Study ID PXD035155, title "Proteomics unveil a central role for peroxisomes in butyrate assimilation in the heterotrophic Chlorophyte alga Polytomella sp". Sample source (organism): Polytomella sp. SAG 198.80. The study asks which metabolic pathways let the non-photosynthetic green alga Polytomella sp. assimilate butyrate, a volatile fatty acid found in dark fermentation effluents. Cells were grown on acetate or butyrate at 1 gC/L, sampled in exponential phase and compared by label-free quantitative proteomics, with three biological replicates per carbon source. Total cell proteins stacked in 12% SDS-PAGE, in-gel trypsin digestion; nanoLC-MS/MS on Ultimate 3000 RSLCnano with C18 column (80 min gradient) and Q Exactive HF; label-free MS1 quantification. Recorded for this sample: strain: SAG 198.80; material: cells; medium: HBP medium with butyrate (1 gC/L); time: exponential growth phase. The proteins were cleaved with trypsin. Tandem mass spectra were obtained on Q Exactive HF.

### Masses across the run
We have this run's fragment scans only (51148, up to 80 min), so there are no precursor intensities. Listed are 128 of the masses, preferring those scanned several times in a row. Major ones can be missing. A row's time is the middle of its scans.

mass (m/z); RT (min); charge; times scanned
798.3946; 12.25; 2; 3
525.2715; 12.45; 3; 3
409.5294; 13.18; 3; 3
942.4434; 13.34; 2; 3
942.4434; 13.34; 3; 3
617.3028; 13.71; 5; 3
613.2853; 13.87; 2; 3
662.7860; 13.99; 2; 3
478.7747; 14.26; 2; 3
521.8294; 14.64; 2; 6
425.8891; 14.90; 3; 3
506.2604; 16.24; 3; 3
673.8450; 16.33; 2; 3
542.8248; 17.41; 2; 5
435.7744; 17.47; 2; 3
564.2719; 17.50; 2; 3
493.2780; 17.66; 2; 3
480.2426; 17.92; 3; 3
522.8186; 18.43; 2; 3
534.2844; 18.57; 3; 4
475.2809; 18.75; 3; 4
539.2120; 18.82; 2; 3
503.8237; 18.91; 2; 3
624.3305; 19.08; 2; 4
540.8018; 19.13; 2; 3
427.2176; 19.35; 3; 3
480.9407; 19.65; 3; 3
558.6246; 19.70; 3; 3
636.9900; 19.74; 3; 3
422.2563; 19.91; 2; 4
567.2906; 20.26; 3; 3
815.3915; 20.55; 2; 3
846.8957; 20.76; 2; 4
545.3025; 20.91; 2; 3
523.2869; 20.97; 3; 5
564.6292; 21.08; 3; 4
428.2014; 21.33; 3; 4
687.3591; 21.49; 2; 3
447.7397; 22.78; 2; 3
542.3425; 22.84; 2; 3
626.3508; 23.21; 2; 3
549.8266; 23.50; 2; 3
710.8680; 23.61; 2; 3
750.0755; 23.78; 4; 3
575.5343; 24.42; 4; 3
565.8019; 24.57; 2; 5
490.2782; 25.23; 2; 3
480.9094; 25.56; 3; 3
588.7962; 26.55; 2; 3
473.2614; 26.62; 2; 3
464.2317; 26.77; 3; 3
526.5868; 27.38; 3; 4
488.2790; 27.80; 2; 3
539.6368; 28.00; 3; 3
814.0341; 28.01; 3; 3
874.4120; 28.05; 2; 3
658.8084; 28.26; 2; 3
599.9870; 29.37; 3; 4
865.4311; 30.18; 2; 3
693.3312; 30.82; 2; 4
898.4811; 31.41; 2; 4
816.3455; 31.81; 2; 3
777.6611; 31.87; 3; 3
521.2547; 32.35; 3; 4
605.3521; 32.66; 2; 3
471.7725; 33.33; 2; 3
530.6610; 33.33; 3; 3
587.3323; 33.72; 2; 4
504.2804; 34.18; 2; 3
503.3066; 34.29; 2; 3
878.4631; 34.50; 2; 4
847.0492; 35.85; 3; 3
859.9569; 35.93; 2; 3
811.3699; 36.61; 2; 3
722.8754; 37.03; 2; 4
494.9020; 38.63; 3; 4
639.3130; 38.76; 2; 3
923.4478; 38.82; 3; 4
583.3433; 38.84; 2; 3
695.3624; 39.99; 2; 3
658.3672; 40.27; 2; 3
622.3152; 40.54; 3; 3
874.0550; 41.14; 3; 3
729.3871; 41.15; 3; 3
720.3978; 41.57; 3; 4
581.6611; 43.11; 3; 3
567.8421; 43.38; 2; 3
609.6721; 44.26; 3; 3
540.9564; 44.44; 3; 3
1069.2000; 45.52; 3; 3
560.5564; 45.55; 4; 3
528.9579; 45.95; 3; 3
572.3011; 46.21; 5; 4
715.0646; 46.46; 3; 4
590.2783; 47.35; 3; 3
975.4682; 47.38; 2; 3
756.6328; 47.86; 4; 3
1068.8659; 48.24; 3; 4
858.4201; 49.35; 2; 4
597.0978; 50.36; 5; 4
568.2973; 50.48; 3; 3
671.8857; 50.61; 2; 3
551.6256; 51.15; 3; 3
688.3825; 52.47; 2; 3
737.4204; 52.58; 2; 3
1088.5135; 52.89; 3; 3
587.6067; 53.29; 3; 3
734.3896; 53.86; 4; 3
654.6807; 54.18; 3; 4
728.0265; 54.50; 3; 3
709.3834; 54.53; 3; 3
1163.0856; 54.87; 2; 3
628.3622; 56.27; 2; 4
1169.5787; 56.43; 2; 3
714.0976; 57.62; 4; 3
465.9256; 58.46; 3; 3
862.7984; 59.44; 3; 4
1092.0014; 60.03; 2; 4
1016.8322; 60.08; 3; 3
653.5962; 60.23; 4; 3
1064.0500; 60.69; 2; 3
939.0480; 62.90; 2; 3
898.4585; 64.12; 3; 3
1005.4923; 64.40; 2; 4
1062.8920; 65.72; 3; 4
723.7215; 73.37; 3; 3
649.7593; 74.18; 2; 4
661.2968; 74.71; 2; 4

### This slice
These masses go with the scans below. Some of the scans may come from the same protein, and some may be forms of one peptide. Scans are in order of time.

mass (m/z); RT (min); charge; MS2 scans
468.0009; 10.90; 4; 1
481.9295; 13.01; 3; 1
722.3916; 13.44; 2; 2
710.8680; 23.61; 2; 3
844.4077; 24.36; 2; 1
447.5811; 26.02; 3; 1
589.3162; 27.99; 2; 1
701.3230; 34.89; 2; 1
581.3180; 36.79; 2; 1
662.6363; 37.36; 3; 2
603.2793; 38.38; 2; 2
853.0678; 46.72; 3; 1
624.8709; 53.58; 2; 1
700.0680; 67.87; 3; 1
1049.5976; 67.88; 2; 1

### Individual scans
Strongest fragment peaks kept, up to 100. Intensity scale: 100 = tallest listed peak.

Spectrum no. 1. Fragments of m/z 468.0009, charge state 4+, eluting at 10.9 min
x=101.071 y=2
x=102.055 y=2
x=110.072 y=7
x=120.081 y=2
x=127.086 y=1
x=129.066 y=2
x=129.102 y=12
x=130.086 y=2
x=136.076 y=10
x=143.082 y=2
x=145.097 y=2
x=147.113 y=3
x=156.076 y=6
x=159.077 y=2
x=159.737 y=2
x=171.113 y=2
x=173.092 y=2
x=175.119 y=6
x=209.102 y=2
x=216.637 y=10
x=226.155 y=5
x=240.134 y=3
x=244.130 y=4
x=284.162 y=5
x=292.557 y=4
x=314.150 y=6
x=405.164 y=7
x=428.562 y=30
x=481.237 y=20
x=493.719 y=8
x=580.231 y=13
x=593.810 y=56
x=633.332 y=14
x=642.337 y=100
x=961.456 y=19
Proposed sequence: GATTAALPPKPTSEDTRR
Est. probability: 90%
Protein: Uncharacterized protein (PPAR00522_LOCUS11926, A0A7S0YH06, Polytomella parva)
Peak labels:
101.071 → a2
102.055 → Imm-E
129.066 → b2
143.082 → AA internal
145.097 → AT-CO internal
173.092 → AT internal
175.119 → y1
216.637 → y3(2+)
226.155 → PK internal
244.130 → TAA internal
428.562 → y11(3+)
481.237 → y8(2+)
593.810 → y10(2+)
633.332 → y11-H2O(2+)
642.337 → y11(2+)

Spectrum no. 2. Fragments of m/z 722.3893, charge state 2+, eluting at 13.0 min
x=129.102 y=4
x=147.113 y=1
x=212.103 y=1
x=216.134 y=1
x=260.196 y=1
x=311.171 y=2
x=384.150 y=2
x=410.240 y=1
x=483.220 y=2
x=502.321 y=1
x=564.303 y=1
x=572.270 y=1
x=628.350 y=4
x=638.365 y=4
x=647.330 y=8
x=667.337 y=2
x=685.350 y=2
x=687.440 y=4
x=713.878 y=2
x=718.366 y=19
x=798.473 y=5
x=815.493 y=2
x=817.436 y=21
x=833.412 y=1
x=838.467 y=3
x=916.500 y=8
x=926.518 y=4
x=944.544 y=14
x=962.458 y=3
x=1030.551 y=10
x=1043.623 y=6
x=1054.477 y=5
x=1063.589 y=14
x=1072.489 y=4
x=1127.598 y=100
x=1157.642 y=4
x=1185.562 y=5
Proposed sequence: TSKPNVVAGAIC(cam)AR
Est. probability: 99%
Protein: Uncharacterized protein (PPAR00522_LOCUS380, A0A7S0UM43, Polytomella parva)
Peak labels:
212.103 → PN internal
216.134 → SK internal
311.171 → PNV internal
410.240 → PNVV internal
564.303 → y11(2+)
628.350 → y12(2+)
647.330 → y6
713.878 → precursor-NH3(2+)
718.366 → y7
817.436 → y8
916.500 → y9
1030.551 → y10
1127.598 → y11

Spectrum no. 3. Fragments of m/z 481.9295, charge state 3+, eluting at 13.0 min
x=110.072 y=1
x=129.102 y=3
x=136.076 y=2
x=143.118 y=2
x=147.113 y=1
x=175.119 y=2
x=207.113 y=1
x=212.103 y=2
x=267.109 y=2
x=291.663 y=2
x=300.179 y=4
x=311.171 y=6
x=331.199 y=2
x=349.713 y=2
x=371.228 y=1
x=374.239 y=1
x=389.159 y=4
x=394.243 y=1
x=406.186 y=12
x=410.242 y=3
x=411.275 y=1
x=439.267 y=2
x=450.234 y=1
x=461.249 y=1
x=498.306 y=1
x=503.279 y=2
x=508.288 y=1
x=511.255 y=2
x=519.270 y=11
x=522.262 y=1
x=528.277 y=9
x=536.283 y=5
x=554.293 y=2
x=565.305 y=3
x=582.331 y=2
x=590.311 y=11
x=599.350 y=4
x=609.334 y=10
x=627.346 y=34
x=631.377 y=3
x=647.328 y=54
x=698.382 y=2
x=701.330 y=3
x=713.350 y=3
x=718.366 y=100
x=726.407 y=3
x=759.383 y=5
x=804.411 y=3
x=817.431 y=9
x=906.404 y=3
Same neutral mass as scan 2, in a different charge state and at about the same time. Shared peaks include scan 2's y6, y7 and y8.
Proposed sequence: TSKPNVVAGAIC(cam)AR
Est. probability: 99%
Protein: Uncharacterized protein (PPAR00522_LOCUS380, A0A7S0UM43, Polytomella parva)
Peak labels:
175.119 → y1
212.103 → PN internal
311.171 → PNV internal
389.159 → y3-NH3
406.186 → y3
410.242 → PNVV internal
439.267 → KPNV internal
511.255 → b5-NH3
519.270 → y4
528.277 → b5
590.311 → y5
599.350 → a6
609.334 → b6-H2O
627.346 → b6
647.328 → y6
718.366 → y7
726.407 → b7
817.431 → y8

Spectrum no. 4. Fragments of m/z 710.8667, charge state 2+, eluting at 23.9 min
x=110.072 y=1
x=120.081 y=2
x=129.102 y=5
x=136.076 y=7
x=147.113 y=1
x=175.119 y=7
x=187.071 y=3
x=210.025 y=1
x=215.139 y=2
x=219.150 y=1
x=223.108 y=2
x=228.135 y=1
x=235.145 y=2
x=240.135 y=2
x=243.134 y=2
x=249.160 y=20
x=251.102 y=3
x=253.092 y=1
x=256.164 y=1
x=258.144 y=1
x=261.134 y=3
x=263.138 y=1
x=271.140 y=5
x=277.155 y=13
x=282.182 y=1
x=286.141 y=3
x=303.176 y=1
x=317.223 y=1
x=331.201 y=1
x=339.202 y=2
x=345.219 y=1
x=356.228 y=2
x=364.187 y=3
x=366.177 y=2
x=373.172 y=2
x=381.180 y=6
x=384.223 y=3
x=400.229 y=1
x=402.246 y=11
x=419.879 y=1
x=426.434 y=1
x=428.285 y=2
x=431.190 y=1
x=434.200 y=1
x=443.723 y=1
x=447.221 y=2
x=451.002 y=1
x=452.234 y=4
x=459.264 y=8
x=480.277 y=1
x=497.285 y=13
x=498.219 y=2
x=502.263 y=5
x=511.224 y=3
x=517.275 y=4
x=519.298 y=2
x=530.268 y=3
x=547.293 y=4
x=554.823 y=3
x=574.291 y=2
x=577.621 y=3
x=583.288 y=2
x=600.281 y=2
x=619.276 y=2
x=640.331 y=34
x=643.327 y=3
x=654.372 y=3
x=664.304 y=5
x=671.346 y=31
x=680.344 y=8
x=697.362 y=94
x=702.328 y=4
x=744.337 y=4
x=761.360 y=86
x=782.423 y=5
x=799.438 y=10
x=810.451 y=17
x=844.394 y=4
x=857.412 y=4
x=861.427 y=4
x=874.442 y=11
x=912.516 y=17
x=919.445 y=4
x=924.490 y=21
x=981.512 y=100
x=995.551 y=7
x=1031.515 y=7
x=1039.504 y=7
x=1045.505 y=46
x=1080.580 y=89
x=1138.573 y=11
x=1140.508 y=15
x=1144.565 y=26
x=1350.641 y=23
Proposed sequence: IYVGNLPM(ox)DVQR
Est. probability: 99%
Protein: RRM domain-containing protein (PPAR00522_LOCUS14944, A0A7S0YK93, Polytomella parva)
Peak labels:
136.076 → Imm-Y
175.119 → y1
249.160 → a2
271.140 → VGN internal
277.155 → b2
303.176 → y2
381.180 → y6(2+)
384.223 → VGNL internal
402.246 → y3
434.200 → YVGN internal
517.275 → y4
530.268 → b5-NH3
547.293 → b5
664.304 → y5
697.362 → y6-CH4SO
744.337 → y6-NH3
761.360 → y6
857.412 → y7-NH3
874.442 → y7
924.490 → y8-CH4SO
981.512 → y9-CH4SO
1045.505 → y9
1080.580 → y10-CH4SO
1144.565 → y10

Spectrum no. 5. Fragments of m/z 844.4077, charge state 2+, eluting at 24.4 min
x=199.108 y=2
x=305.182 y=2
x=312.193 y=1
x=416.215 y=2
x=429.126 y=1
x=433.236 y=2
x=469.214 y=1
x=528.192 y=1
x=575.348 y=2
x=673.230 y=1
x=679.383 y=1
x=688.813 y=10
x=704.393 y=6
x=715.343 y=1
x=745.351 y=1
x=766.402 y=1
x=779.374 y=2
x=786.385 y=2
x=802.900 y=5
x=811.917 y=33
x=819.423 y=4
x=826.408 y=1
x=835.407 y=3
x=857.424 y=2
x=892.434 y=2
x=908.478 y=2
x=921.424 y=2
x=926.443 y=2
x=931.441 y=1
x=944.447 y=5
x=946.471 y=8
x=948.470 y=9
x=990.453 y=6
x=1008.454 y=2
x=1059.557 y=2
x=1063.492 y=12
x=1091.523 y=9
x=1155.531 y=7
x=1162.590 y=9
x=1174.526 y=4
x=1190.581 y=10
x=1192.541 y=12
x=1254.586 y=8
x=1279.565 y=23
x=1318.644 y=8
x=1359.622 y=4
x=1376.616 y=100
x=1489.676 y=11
Proposed sequence: TPLPSEDEDELSISR
Est. probability: 99%
Protein: Uncharacterized protein (PPAR00522_LOCUS380, A0A7S0UM43, Polytomella parva)
Peak labels:
199.108 → b2
312.193 → b3
575.348 → y5
673.230 → PSEDED internal
688.813 → y12(2+)
704.393 → y6
745.351 → y13(2+)
819.423 → y7
835.407 → precursor-H2O(2+)
931.441 → y8-NH3
948.470 → y8
1063.492 → y9
1174.526 → y10-H2O
1192.541 → y10
1279.565 → y11
1376.616 → y12

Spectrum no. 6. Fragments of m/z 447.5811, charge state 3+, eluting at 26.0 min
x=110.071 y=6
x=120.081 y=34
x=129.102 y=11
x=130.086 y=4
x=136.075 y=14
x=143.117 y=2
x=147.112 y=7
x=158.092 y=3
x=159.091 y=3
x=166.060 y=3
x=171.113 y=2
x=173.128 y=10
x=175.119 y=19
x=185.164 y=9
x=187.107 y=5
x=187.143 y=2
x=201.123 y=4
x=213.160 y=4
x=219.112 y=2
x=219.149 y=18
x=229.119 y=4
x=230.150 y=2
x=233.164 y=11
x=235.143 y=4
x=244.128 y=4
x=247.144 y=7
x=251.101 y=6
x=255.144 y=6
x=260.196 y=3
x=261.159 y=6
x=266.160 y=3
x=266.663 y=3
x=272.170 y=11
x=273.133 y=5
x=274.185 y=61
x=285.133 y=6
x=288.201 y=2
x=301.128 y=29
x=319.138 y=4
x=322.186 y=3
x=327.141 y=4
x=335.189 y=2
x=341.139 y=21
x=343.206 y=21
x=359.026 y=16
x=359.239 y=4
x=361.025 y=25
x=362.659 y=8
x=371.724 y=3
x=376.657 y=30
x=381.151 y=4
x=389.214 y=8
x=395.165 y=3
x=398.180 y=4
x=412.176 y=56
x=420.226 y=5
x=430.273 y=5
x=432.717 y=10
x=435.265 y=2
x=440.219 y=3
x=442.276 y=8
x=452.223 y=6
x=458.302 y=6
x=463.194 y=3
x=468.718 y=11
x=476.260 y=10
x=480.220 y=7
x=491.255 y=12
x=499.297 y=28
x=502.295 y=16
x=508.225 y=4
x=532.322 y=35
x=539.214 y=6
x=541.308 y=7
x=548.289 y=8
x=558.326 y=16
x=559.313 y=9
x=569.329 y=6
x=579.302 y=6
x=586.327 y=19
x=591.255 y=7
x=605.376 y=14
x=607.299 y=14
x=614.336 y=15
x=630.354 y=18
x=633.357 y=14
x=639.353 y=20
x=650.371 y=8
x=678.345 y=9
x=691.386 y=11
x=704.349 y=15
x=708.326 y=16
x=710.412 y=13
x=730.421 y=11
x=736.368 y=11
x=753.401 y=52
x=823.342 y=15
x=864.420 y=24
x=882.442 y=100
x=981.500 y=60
Proposed sequence: VFLVENHLDVR
Est. probability: 99%
Protein: Uncharacterized protein (PPAR00522_LOCUS380, A0A7S0UM43, Polytomella parva)
Peak labels:
110.071 → Imm-H
120.081 → Imm-F
158.092 → y1-NH3
175.119 → y1
219.149 → a2
247.144 → b2
274.185 → y2
381.151 → ENH internal
389.214 → y3
420.226 → b7(2+)
432.717 → y7-H2O(2+)
480.220 → VENH internal
491.255 → y8(2+)
502.295 → y4
639.353 → y5
736.368 → y6-NH3
753.401 → y6
864.420 → y7-H2O
882.442 → y7
981.500 → y8

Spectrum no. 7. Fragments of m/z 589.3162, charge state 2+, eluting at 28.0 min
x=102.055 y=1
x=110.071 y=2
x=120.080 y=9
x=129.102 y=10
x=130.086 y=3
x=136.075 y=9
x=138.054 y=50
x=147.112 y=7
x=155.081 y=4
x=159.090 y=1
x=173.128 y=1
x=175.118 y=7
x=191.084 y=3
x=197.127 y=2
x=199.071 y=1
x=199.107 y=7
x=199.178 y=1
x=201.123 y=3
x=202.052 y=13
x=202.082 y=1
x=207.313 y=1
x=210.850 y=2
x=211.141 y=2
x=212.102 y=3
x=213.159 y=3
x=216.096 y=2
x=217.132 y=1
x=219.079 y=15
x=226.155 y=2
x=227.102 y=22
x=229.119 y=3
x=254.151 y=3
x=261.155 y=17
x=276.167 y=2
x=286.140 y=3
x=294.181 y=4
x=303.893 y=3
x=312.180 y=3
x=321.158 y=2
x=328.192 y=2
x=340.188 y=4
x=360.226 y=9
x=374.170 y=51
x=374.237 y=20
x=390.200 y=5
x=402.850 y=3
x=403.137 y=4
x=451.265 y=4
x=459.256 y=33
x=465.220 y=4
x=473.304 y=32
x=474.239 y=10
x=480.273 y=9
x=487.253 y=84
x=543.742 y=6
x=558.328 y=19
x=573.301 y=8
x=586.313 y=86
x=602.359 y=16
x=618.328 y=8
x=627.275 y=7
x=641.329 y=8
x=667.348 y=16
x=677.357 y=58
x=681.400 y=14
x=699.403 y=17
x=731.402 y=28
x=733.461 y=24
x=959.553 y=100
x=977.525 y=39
Proposed sequence: AM(ox)PEFIVINK
Est. probability: 99%
Protein: Uncharacterized protein (PPAR00522_LOCUS380, A0A7S0UM43, Polytomella parva)
Peak labels:
102.055 → Imm-E
120.080 → Imm-F
129.102 → y1-H2O
130.086 → y1-NH3
147.112 → y1
155.081 → b2-CH4SO
191.084 → a2
219.079 → b2
261.155 → y2
360.226 → FIV internal
374.170 → PEF internal
374.237 → y3
390.200 → EFI internal
473.304 → y4
480.273 → y8(2+)
487.253 → PEFI internal
641.329 → b6-CH4SO
699.403 → PEFIVI internal
733.461 → y6
959.553 → y8

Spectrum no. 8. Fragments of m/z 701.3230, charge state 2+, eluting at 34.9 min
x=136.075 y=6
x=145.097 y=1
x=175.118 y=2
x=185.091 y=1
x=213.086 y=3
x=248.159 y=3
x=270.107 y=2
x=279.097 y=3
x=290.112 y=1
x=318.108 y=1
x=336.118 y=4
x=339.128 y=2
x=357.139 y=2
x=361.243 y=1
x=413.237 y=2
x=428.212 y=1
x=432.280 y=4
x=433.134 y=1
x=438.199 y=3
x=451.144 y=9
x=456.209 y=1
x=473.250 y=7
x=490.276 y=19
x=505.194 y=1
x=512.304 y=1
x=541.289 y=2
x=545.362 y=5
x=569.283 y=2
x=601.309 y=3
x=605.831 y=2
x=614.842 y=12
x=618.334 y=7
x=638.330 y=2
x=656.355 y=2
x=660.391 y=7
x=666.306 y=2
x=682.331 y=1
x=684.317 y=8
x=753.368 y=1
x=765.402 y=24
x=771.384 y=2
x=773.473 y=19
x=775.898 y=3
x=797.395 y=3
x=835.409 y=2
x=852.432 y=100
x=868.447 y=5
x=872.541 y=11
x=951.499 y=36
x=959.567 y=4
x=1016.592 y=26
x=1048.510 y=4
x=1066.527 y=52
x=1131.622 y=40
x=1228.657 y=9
Proposed sequence: DGYDVSFQPAFR
Est. probability: 99%
Protein: Uncharacterized protein (PPAR00522_LOCUS380, A0A7S0UM43, Polytomella parva)
Peak labels:
136.075 → Imm-Y
175.118 → y1
279.097 → YD internal
318.108 → b3-H2O
336.118 → b3
433.134 → b4-H2O
451.144 → b4
473.250 → y4-NH3
490.276 → y4
601.309 → y5-NH3
618.334 → y5
765.402 → y6
835.409 → y7-NH3
852.432 → y7
951.499 → y8
1048.510 → y9-H2O
1066.527 → y9

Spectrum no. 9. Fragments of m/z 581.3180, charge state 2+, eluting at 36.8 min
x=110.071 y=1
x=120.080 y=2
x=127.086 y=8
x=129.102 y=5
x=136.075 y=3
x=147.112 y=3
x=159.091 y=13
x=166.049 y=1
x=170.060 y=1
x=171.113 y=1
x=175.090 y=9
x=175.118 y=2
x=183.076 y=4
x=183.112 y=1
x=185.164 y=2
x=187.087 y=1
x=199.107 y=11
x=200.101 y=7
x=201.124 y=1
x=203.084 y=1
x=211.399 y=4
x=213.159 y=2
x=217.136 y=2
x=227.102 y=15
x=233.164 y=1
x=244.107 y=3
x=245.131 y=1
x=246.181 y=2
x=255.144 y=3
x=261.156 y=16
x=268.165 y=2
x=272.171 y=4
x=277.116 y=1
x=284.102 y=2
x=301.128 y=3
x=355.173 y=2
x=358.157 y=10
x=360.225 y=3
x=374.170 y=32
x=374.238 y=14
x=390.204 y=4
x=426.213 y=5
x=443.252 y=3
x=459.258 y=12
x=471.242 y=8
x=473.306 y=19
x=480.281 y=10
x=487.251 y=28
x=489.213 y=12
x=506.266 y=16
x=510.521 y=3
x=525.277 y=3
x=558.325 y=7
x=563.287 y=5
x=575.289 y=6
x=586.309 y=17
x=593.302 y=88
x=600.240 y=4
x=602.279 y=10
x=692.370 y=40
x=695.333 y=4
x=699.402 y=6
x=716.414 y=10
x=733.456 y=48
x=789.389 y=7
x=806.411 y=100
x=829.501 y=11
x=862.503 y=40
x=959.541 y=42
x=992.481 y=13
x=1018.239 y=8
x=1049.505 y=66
Against scan 7, the neutral mass is about 16.00 Da lighter. The peaks in common include scan 7's y1, y2, y3, y4, y6, y8 and y8(2+). Shifted by that mass: that scan's b2 to 203.084.
Proposed sequence: AMPEFIVINK
Est. probability: 99%
Protein: Uncharacterized protein (PPAR00522_LOCUS380, A0A7S0UM43, Polytomella parva)
Peak labels:
120.080 → Imm-F
129.102 → y1-H2O
147.112 → y1
175.090 → a2
203.084 → b2
261.156 → y2
360.225 → FIV internal
374.170 → PEF internal
374.238 → y3
390.204 → EFI internal
473.306 → y4
480.281 → y8(2+)
487.251 → PEFI internal
699.402 → PEFIVI internal
733.456 → y6
862.503 → y7
959.541 → y8
Apparently also in the isolation window: LGWNVSFSPR, 2+, precursor 581.80. Ions: b2 171.113, y1 175.118, y2 272.171, y4 506.266, y5 593.302, y6 692.370, y7 806.411, y9 1049.505

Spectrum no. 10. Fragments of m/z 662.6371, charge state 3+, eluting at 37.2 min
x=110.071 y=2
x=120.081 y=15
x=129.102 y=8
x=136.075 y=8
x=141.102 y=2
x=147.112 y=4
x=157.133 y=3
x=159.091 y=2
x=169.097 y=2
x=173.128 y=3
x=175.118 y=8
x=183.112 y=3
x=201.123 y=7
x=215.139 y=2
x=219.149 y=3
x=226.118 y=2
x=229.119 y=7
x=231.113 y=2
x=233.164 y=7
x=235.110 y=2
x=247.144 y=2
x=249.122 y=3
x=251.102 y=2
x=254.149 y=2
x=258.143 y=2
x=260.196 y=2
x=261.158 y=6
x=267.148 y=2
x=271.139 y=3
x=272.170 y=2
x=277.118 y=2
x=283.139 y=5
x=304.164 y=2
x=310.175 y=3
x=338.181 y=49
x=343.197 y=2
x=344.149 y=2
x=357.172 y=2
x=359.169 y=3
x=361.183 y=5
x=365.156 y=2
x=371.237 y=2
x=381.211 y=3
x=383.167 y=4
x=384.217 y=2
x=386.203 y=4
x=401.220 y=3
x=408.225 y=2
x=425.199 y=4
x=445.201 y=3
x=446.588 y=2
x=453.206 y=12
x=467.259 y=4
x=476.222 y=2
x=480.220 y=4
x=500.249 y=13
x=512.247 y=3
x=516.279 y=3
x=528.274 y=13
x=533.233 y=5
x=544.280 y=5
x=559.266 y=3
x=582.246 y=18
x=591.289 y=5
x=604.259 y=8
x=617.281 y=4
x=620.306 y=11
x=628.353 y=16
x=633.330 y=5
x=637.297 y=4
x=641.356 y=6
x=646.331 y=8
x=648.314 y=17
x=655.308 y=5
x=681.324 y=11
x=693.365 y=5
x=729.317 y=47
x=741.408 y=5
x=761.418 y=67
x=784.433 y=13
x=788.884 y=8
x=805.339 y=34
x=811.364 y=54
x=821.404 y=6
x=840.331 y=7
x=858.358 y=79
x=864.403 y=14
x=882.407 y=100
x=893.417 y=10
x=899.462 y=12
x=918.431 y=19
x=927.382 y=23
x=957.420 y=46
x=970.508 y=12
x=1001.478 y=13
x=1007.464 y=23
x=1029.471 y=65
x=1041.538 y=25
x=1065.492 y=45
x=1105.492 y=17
Proposed sequence: TGSHPPAYAFVEFEDYR
Est. probability: 99%
Protein: RRM domain-containing protein (PPAR00522_LOCUS14944, A0A7S0YK93, Polytomella parva)
Peak labels:
110.071 → Imm-H
120.081 → Imm-F
136.075 → Imm-Y
141.102 → PA-CO internal
169.097 → PA internal
175.118 → y1
201.123 → VE-CO internal
219.149 → FV-CO internal
229.119 → VE internal
247.144 → FV internal
249.122 → EF-CO internal
277.118 → EF internal
338.181 → y2
365.156 → b4-H2O
383.167 → b4
453.206 → y3
480.220 → b5
500.249 → PPAYA internal
559.266 → b6-H2O
582.246 → y4
648.314 → b7
729.317 → y5
811.364 → b8
858.358 → y6
864.403 → b9-H2O
882.407 → b9
957.420 → y7
1001.478 → a10
1029.471 → b10
Apparently also in the isolation window: LFFLSNAGDGER, 2+, precursor 663.33. Ions: b2 261.158, y3 361.183, b3 408.225, y5 533.233, y8 805.339, y10 1065.492

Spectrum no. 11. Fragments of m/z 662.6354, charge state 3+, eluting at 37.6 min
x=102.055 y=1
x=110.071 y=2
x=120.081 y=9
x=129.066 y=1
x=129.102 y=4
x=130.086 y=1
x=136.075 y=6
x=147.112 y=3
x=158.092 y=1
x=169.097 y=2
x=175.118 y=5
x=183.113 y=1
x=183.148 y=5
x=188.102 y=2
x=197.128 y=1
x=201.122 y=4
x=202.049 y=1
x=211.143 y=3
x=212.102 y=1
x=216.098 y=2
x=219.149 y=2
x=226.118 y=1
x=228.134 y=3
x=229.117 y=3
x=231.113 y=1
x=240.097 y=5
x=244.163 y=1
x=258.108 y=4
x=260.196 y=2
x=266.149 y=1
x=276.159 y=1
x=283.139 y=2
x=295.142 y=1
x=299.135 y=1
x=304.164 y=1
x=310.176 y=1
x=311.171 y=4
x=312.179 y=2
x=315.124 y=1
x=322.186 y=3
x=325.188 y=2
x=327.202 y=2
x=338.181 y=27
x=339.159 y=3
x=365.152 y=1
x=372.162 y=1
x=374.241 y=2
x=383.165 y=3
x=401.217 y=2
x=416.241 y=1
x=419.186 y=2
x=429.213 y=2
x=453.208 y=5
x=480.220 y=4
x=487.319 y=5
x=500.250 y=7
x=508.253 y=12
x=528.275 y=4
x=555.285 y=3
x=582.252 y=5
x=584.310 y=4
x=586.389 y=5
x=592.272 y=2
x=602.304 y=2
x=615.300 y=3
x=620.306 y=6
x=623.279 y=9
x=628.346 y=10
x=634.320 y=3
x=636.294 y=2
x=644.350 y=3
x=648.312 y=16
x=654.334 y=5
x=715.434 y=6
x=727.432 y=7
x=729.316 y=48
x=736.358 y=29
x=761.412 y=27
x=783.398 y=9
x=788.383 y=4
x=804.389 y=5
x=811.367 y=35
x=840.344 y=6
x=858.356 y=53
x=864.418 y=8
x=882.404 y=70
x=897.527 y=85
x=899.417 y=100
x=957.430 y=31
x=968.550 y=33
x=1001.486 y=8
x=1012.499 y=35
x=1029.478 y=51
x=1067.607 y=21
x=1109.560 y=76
The same precursor as scan 10 and at about the same time. Recurring here: that scan's b10, y1, y2, y3, y4, y5, y6 and y7.
Proposed sequence: TGSHPPAYAFVEFEDYR
Est. probability: 99%
Protein: RRM domain-containing protein (PPAR00522_LOCUS14944, A0A7S0YK93, Polytomella parva)
Peak labels:
102.055 → Imm-E
110.071 → Imm-H
120.081 → Imm-F
136.075 → Imm-Y
158.092 → y1-NH3
175.118 → y1
266.149 → PPA internal
338.181 → y2
365.152 → b4-H2O
383.165 → b4
429.213 → PPAY internal
453.208 → y3
480.220 → b5
500.250 → PPAYA internal
582.252 → y4
648.312 → b7
729.316 → y5
811.367 → b8
840.344 → y6-H2O
858.356 → y6
882.404 → b9
957.430 → y7
1001.486 → a10
1029.478 → b10

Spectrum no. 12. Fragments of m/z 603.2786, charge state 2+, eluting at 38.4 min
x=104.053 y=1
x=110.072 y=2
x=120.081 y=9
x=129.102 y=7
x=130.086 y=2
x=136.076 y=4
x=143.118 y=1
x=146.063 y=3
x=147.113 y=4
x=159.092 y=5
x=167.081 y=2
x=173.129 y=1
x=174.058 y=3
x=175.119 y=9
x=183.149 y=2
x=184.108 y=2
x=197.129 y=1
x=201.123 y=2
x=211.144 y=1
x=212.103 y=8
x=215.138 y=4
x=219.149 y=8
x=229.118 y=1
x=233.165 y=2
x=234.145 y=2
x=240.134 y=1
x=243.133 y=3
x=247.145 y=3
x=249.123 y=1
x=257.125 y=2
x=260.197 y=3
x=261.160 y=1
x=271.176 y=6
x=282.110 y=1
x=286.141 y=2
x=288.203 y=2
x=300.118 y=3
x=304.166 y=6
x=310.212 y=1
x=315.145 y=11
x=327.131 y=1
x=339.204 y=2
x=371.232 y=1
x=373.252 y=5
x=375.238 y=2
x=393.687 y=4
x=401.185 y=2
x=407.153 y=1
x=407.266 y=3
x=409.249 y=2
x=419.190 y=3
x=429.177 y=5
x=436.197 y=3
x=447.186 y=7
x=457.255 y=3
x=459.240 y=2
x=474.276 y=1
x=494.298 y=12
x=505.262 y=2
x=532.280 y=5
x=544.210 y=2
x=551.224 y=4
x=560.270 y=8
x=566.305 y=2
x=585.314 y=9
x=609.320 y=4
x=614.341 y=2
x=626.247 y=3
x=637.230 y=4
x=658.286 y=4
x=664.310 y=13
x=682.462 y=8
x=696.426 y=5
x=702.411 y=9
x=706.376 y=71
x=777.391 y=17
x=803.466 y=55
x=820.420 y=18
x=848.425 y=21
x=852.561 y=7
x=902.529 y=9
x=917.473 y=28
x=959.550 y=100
Proposed sequence: (ac)-MDPNPDSFIK
Est. probability: 99%
Protein: Uncharacterized protein (PPAR00522_LOCUS380, A0A7S0UM43, Polytomella parva)
Peak labels:
104.053 → Imm-M
120.081 → Imm-F
129.102 → y1-H2O
130.086 → y1-NH3
146.063 → a1
147.113 → y1
174.058 → b1
260.197 → y2
282.110 → PDS-H2O internal
300.118 → PDS internal
327.131 → DPN internal
407.266 → y3
447.186 → PDSF internal
459.240 → y8(2+)
494.298 → y4
560.270 → PDSFI internal
609.320 → y5
658.286 → PNPDSF internal
706.376 → y6
820.420 → y7
917.473 → y8
Apparently also in the isolation window: VFGVTTLDVVR, 2+, precursor 603.35. Ions: y1 175.119, b2 247.145, b3 304.166, y6 702.411, y7 803.466, y8 902.529, y9 959.550

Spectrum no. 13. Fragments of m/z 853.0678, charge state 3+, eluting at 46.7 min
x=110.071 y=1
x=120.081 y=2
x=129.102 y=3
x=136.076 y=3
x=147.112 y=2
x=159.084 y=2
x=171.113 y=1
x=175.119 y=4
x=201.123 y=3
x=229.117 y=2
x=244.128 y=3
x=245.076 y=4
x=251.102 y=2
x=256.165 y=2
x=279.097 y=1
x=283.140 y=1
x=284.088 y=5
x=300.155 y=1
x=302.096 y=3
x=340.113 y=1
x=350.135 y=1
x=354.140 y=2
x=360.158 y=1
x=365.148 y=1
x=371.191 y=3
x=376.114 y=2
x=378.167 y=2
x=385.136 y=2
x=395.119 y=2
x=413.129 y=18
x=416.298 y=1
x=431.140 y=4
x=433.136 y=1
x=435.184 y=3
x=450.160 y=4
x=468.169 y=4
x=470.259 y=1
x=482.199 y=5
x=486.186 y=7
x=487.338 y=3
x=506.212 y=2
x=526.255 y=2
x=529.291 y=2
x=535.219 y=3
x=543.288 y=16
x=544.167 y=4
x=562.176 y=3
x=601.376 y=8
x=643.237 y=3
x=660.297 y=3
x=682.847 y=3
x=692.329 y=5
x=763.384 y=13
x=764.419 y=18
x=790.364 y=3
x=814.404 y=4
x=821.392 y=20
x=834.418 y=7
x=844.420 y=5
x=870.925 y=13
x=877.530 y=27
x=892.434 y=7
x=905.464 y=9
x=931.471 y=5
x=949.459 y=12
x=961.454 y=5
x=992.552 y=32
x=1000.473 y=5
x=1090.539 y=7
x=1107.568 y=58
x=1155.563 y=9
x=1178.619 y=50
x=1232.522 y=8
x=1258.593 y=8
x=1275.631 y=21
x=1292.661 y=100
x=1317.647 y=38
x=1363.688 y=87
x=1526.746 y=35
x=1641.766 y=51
Proposed sequence: EGDEMVGVVDYANADDLYNALKR
Est. probability: 99%
Protein: RRM domain-containing protein (PPAR00522_LOCUS14944, A0A7S0YK93, Polytomella parva)
Peak labels:
136.076 → Imm-Y
175.119 → y1
201.123 → DL-CO internal
229.117 → DL internal
245.076 → DE internal
251.102 → DY-CO internal
256.165 → VGV internal
279.097 → DY internal
284.088 → b3-H2O
302.096 → b3
350.135 → DYA internal
360.158 → EMV internal
371.191 → GVVD internal
376.114 → DEM internal
378.167 → VDY internal
413.129 → b4-H2O
416.298 → y3
431.140 → b4
433.136 → GDEM internal
487.338 → y4
544.167 → b5-H2O
562.176 → b5
601.376 → y5
643.237 → b6-H2O
821.392 → y14(2+)
870.925 → y15(2+)
877.530 → y7
992.552 → y8
1090.539 → y9-NH3
1107.568 → y9
1178.619 → y10
1275.631 → y11-NH3
1292.661 → y11
1363.688 → y12
1526.746 → y13
1641.766 → y14

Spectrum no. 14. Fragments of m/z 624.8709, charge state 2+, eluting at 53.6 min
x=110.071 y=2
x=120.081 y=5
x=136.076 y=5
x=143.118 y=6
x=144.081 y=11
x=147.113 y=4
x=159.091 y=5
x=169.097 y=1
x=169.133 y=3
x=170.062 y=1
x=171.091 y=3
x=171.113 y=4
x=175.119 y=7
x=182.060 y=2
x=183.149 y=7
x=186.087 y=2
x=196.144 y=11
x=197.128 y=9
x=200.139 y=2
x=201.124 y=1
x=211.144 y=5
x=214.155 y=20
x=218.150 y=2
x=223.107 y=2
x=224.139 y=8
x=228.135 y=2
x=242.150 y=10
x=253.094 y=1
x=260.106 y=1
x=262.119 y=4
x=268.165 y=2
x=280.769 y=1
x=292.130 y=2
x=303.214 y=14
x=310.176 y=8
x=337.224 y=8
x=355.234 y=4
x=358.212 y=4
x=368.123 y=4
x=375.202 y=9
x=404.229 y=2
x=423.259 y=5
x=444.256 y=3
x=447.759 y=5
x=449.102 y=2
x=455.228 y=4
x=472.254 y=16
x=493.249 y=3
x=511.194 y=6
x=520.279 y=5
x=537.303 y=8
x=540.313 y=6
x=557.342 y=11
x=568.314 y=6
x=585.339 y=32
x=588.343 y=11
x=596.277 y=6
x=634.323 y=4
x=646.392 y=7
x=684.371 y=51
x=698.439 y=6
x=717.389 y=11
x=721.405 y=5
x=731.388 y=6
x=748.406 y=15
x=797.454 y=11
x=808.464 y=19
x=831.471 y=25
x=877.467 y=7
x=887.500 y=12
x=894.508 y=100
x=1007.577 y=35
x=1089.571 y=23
Proposed sequence: QILPIFNLYK
Est. probability: 99%
Protein: Uncharacterized protein (PPAR00522_LOCUS188, A0A6U0TD06, Polytomella parva)
Peak labels:
120.081 → Imm-F
136.076 → Imm-Y
147.113 → y1
183.149 → LP-CO internal
200.139 → NL-CO internal
211.144 → LP internal
214.155 → a2
224.139 → b2-H2O
228.135 → NL internal
242.150 → b2
262.119 → FN internal
310.176 → y2
337.224 → b3-H2O
355.234 → b3
358.212 → PIF internal
375.202 → IFN internal
423.259 → y3
447.759 → y7(2+)
472.254 → PIFN internal
520.279 → y4-NH3
537.303 → y4
585.339 → PIFNL internal
684.371 → y5
748.406 → PIFNLY internal
797.454 → y6
808.464 → b7-H2O
894.508 → y7

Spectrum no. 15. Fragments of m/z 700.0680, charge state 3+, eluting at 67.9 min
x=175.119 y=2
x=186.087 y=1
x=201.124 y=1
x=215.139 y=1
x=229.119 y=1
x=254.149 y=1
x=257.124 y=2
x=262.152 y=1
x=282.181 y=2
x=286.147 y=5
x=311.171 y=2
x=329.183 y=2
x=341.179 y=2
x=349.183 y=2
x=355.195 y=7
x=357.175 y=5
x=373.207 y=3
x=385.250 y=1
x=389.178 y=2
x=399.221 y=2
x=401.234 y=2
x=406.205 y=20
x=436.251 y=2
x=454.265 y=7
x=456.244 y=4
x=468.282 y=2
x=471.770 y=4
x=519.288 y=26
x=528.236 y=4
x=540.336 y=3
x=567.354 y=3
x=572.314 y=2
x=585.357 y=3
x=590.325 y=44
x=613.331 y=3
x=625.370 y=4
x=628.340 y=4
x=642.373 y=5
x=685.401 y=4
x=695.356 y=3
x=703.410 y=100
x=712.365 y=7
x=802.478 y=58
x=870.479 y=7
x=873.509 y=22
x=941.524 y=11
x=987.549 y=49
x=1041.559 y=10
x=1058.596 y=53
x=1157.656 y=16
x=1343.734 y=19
Proposed sequence: VSITAIGIDAVANAVLAIGSSR
Est. probability: 99%
Protein: Uncharacterized protein (PPAR00522_LOCUS380, A0A7S0UM43, Polytomella parva)
Peak labels:
175.119 → y1
186.087 → AN internal
201.124 → SI internal
215.139 → IT internal
229.119 → ID internal
257.124 → ANA internal
262.152 → y2
282.181 → b3-H2O
329.183 → AIGS internal
349.183 → y3
357.175 → GIDA internal
373.207 → SITA internal
389.178 → y4-NH3
399.221 → IGID internal
401.234 → b4
406.205 → y4
454.265 → b5-H2O
519.288 → y5
567.354 → b6-H2O
572.314 → y6-H2O
585.357 → b6
590.325 → y6
642.373 → b7
685.401 → y7-H2O
703.410 → y7
802.478 → y8
870.479 → b9
873.509 → y9
941.524 → b10
987.549 → y10
1041.559 → y11-NH3
1058.596 → y11
1157.656 → y12
1343.734 → y14

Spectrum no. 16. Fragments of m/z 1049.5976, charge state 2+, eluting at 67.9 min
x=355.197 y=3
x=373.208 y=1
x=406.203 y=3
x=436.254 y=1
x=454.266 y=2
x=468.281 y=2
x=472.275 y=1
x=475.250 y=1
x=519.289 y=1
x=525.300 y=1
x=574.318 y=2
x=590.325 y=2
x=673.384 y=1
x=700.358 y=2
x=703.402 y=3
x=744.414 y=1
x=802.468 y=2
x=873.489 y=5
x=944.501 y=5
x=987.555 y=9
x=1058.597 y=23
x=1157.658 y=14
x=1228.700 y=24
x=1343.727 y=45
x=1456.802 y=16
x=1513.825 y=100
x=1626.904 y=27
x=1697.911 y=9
Same neutral mass as scan 15, at another charge and at about the same time. Shared peaks include scan 15's y5, y6, y7, y8, y10, y11, y12 and y14.
Proposed sequence: VSITAIGIDAVANAVLAIGSSR
Est. probability: 99%
Protein: Uncharacterized protein (PPAR00522_LOCUS380, A0A7S0UM43, Polytomella parva)
Peak labels:
373.208 → SITA internal
406.203 → y4
454.266 → b5-H2O
472.275 → b5
519.289 → y5
590.325 → y6
703.402 → y7
802.468 → y8
987.555 → y10
1058.597 → y11
1157.658 → y12
1228.700 → y13
1343.727 → y14
1456.802 → y15
1513.825 → y16
1626.904 → y17

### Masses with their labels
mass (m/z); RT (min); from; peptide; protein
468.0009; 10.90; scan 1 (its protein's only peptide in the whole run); GATTAALPPKPTSEDTRR; Uncharacterized protein (A0A7S0YH06) (rests on one peptide)
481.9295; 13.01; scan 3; TSKPNVVAGAIC(cam)AR; Uncharacterized protein (A0A7S0UM43)
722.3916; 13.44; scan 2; TSKPNVVAGAIC(cam)AR; Uncharacterized protein (A0A7S0UM43)
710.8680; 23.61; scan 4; IYVGNLPM(ox)DVQR; RRM domain-containing protein (A0A7S0YK93)
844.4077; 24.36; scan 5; TPLPSEDEDELSISR; Uncharacterized protein (A0A7S0UM43)
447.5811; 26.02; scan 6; VFLVENHLDVR; Uncharacterized protein (A0A7S0UM43)
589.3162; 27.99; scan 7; AM(ox)PEFIVINK; Uncharacterized protein (A0A7S0UM43)
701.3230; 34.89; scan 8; DGYDVSFQPAFR; Uncharacterized protein (A0A7S0UM43)
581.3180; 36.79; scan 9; AMPEFIVINK; Uncharacterized protein (A0A7S0UM43)
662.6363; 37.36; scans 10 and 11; TGSHPPAYAFVEFEDYR; RRM domain-containing protein (A0A7S0YK93)
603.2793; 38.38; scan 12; (ac)-MDPNPDSFIK; Uncharacterized protein (A0A7S0UM43)
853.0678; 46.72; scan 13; EGDEMVGVVDYANADDLYNALKR; RRM domain-containing protein (A0A7S0YK93)
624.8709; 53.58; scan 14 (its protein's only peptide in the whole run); QILPIFNLYK; Uncharacterized protein (A0A6U0TD06) (rests on one peptide)
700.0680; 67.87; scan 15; VSITAIGIDAVANAVLAIGSSR; Uncharacterized protein (A0A7S0UM43)
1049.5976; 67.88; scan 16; VSITAIGIDAVANAVLAIGSSR; Uncharacterized protein (A0A7S0UM43)

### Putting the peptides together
- Scans 2, 3, 5, 6, 7, 8, 9, 12, 15 and 16: 7 peptides of Uncharacterized protein (PPAR00522_LOCUS380, A0A7S0UM43, Polytomella parva). These scans cover residues 1-10, 61-72, 92-120 and 127-169 of its 215 residues.
- Scans 4, 10, 11 and 13: 3 peptides of RRM domain-containing protein (PPAR00522_LOCUS14944, A0A7S0YK93, Polytomella parva). These scans cover residues 8-19, 39-55 and 145-167 of its 330 residues.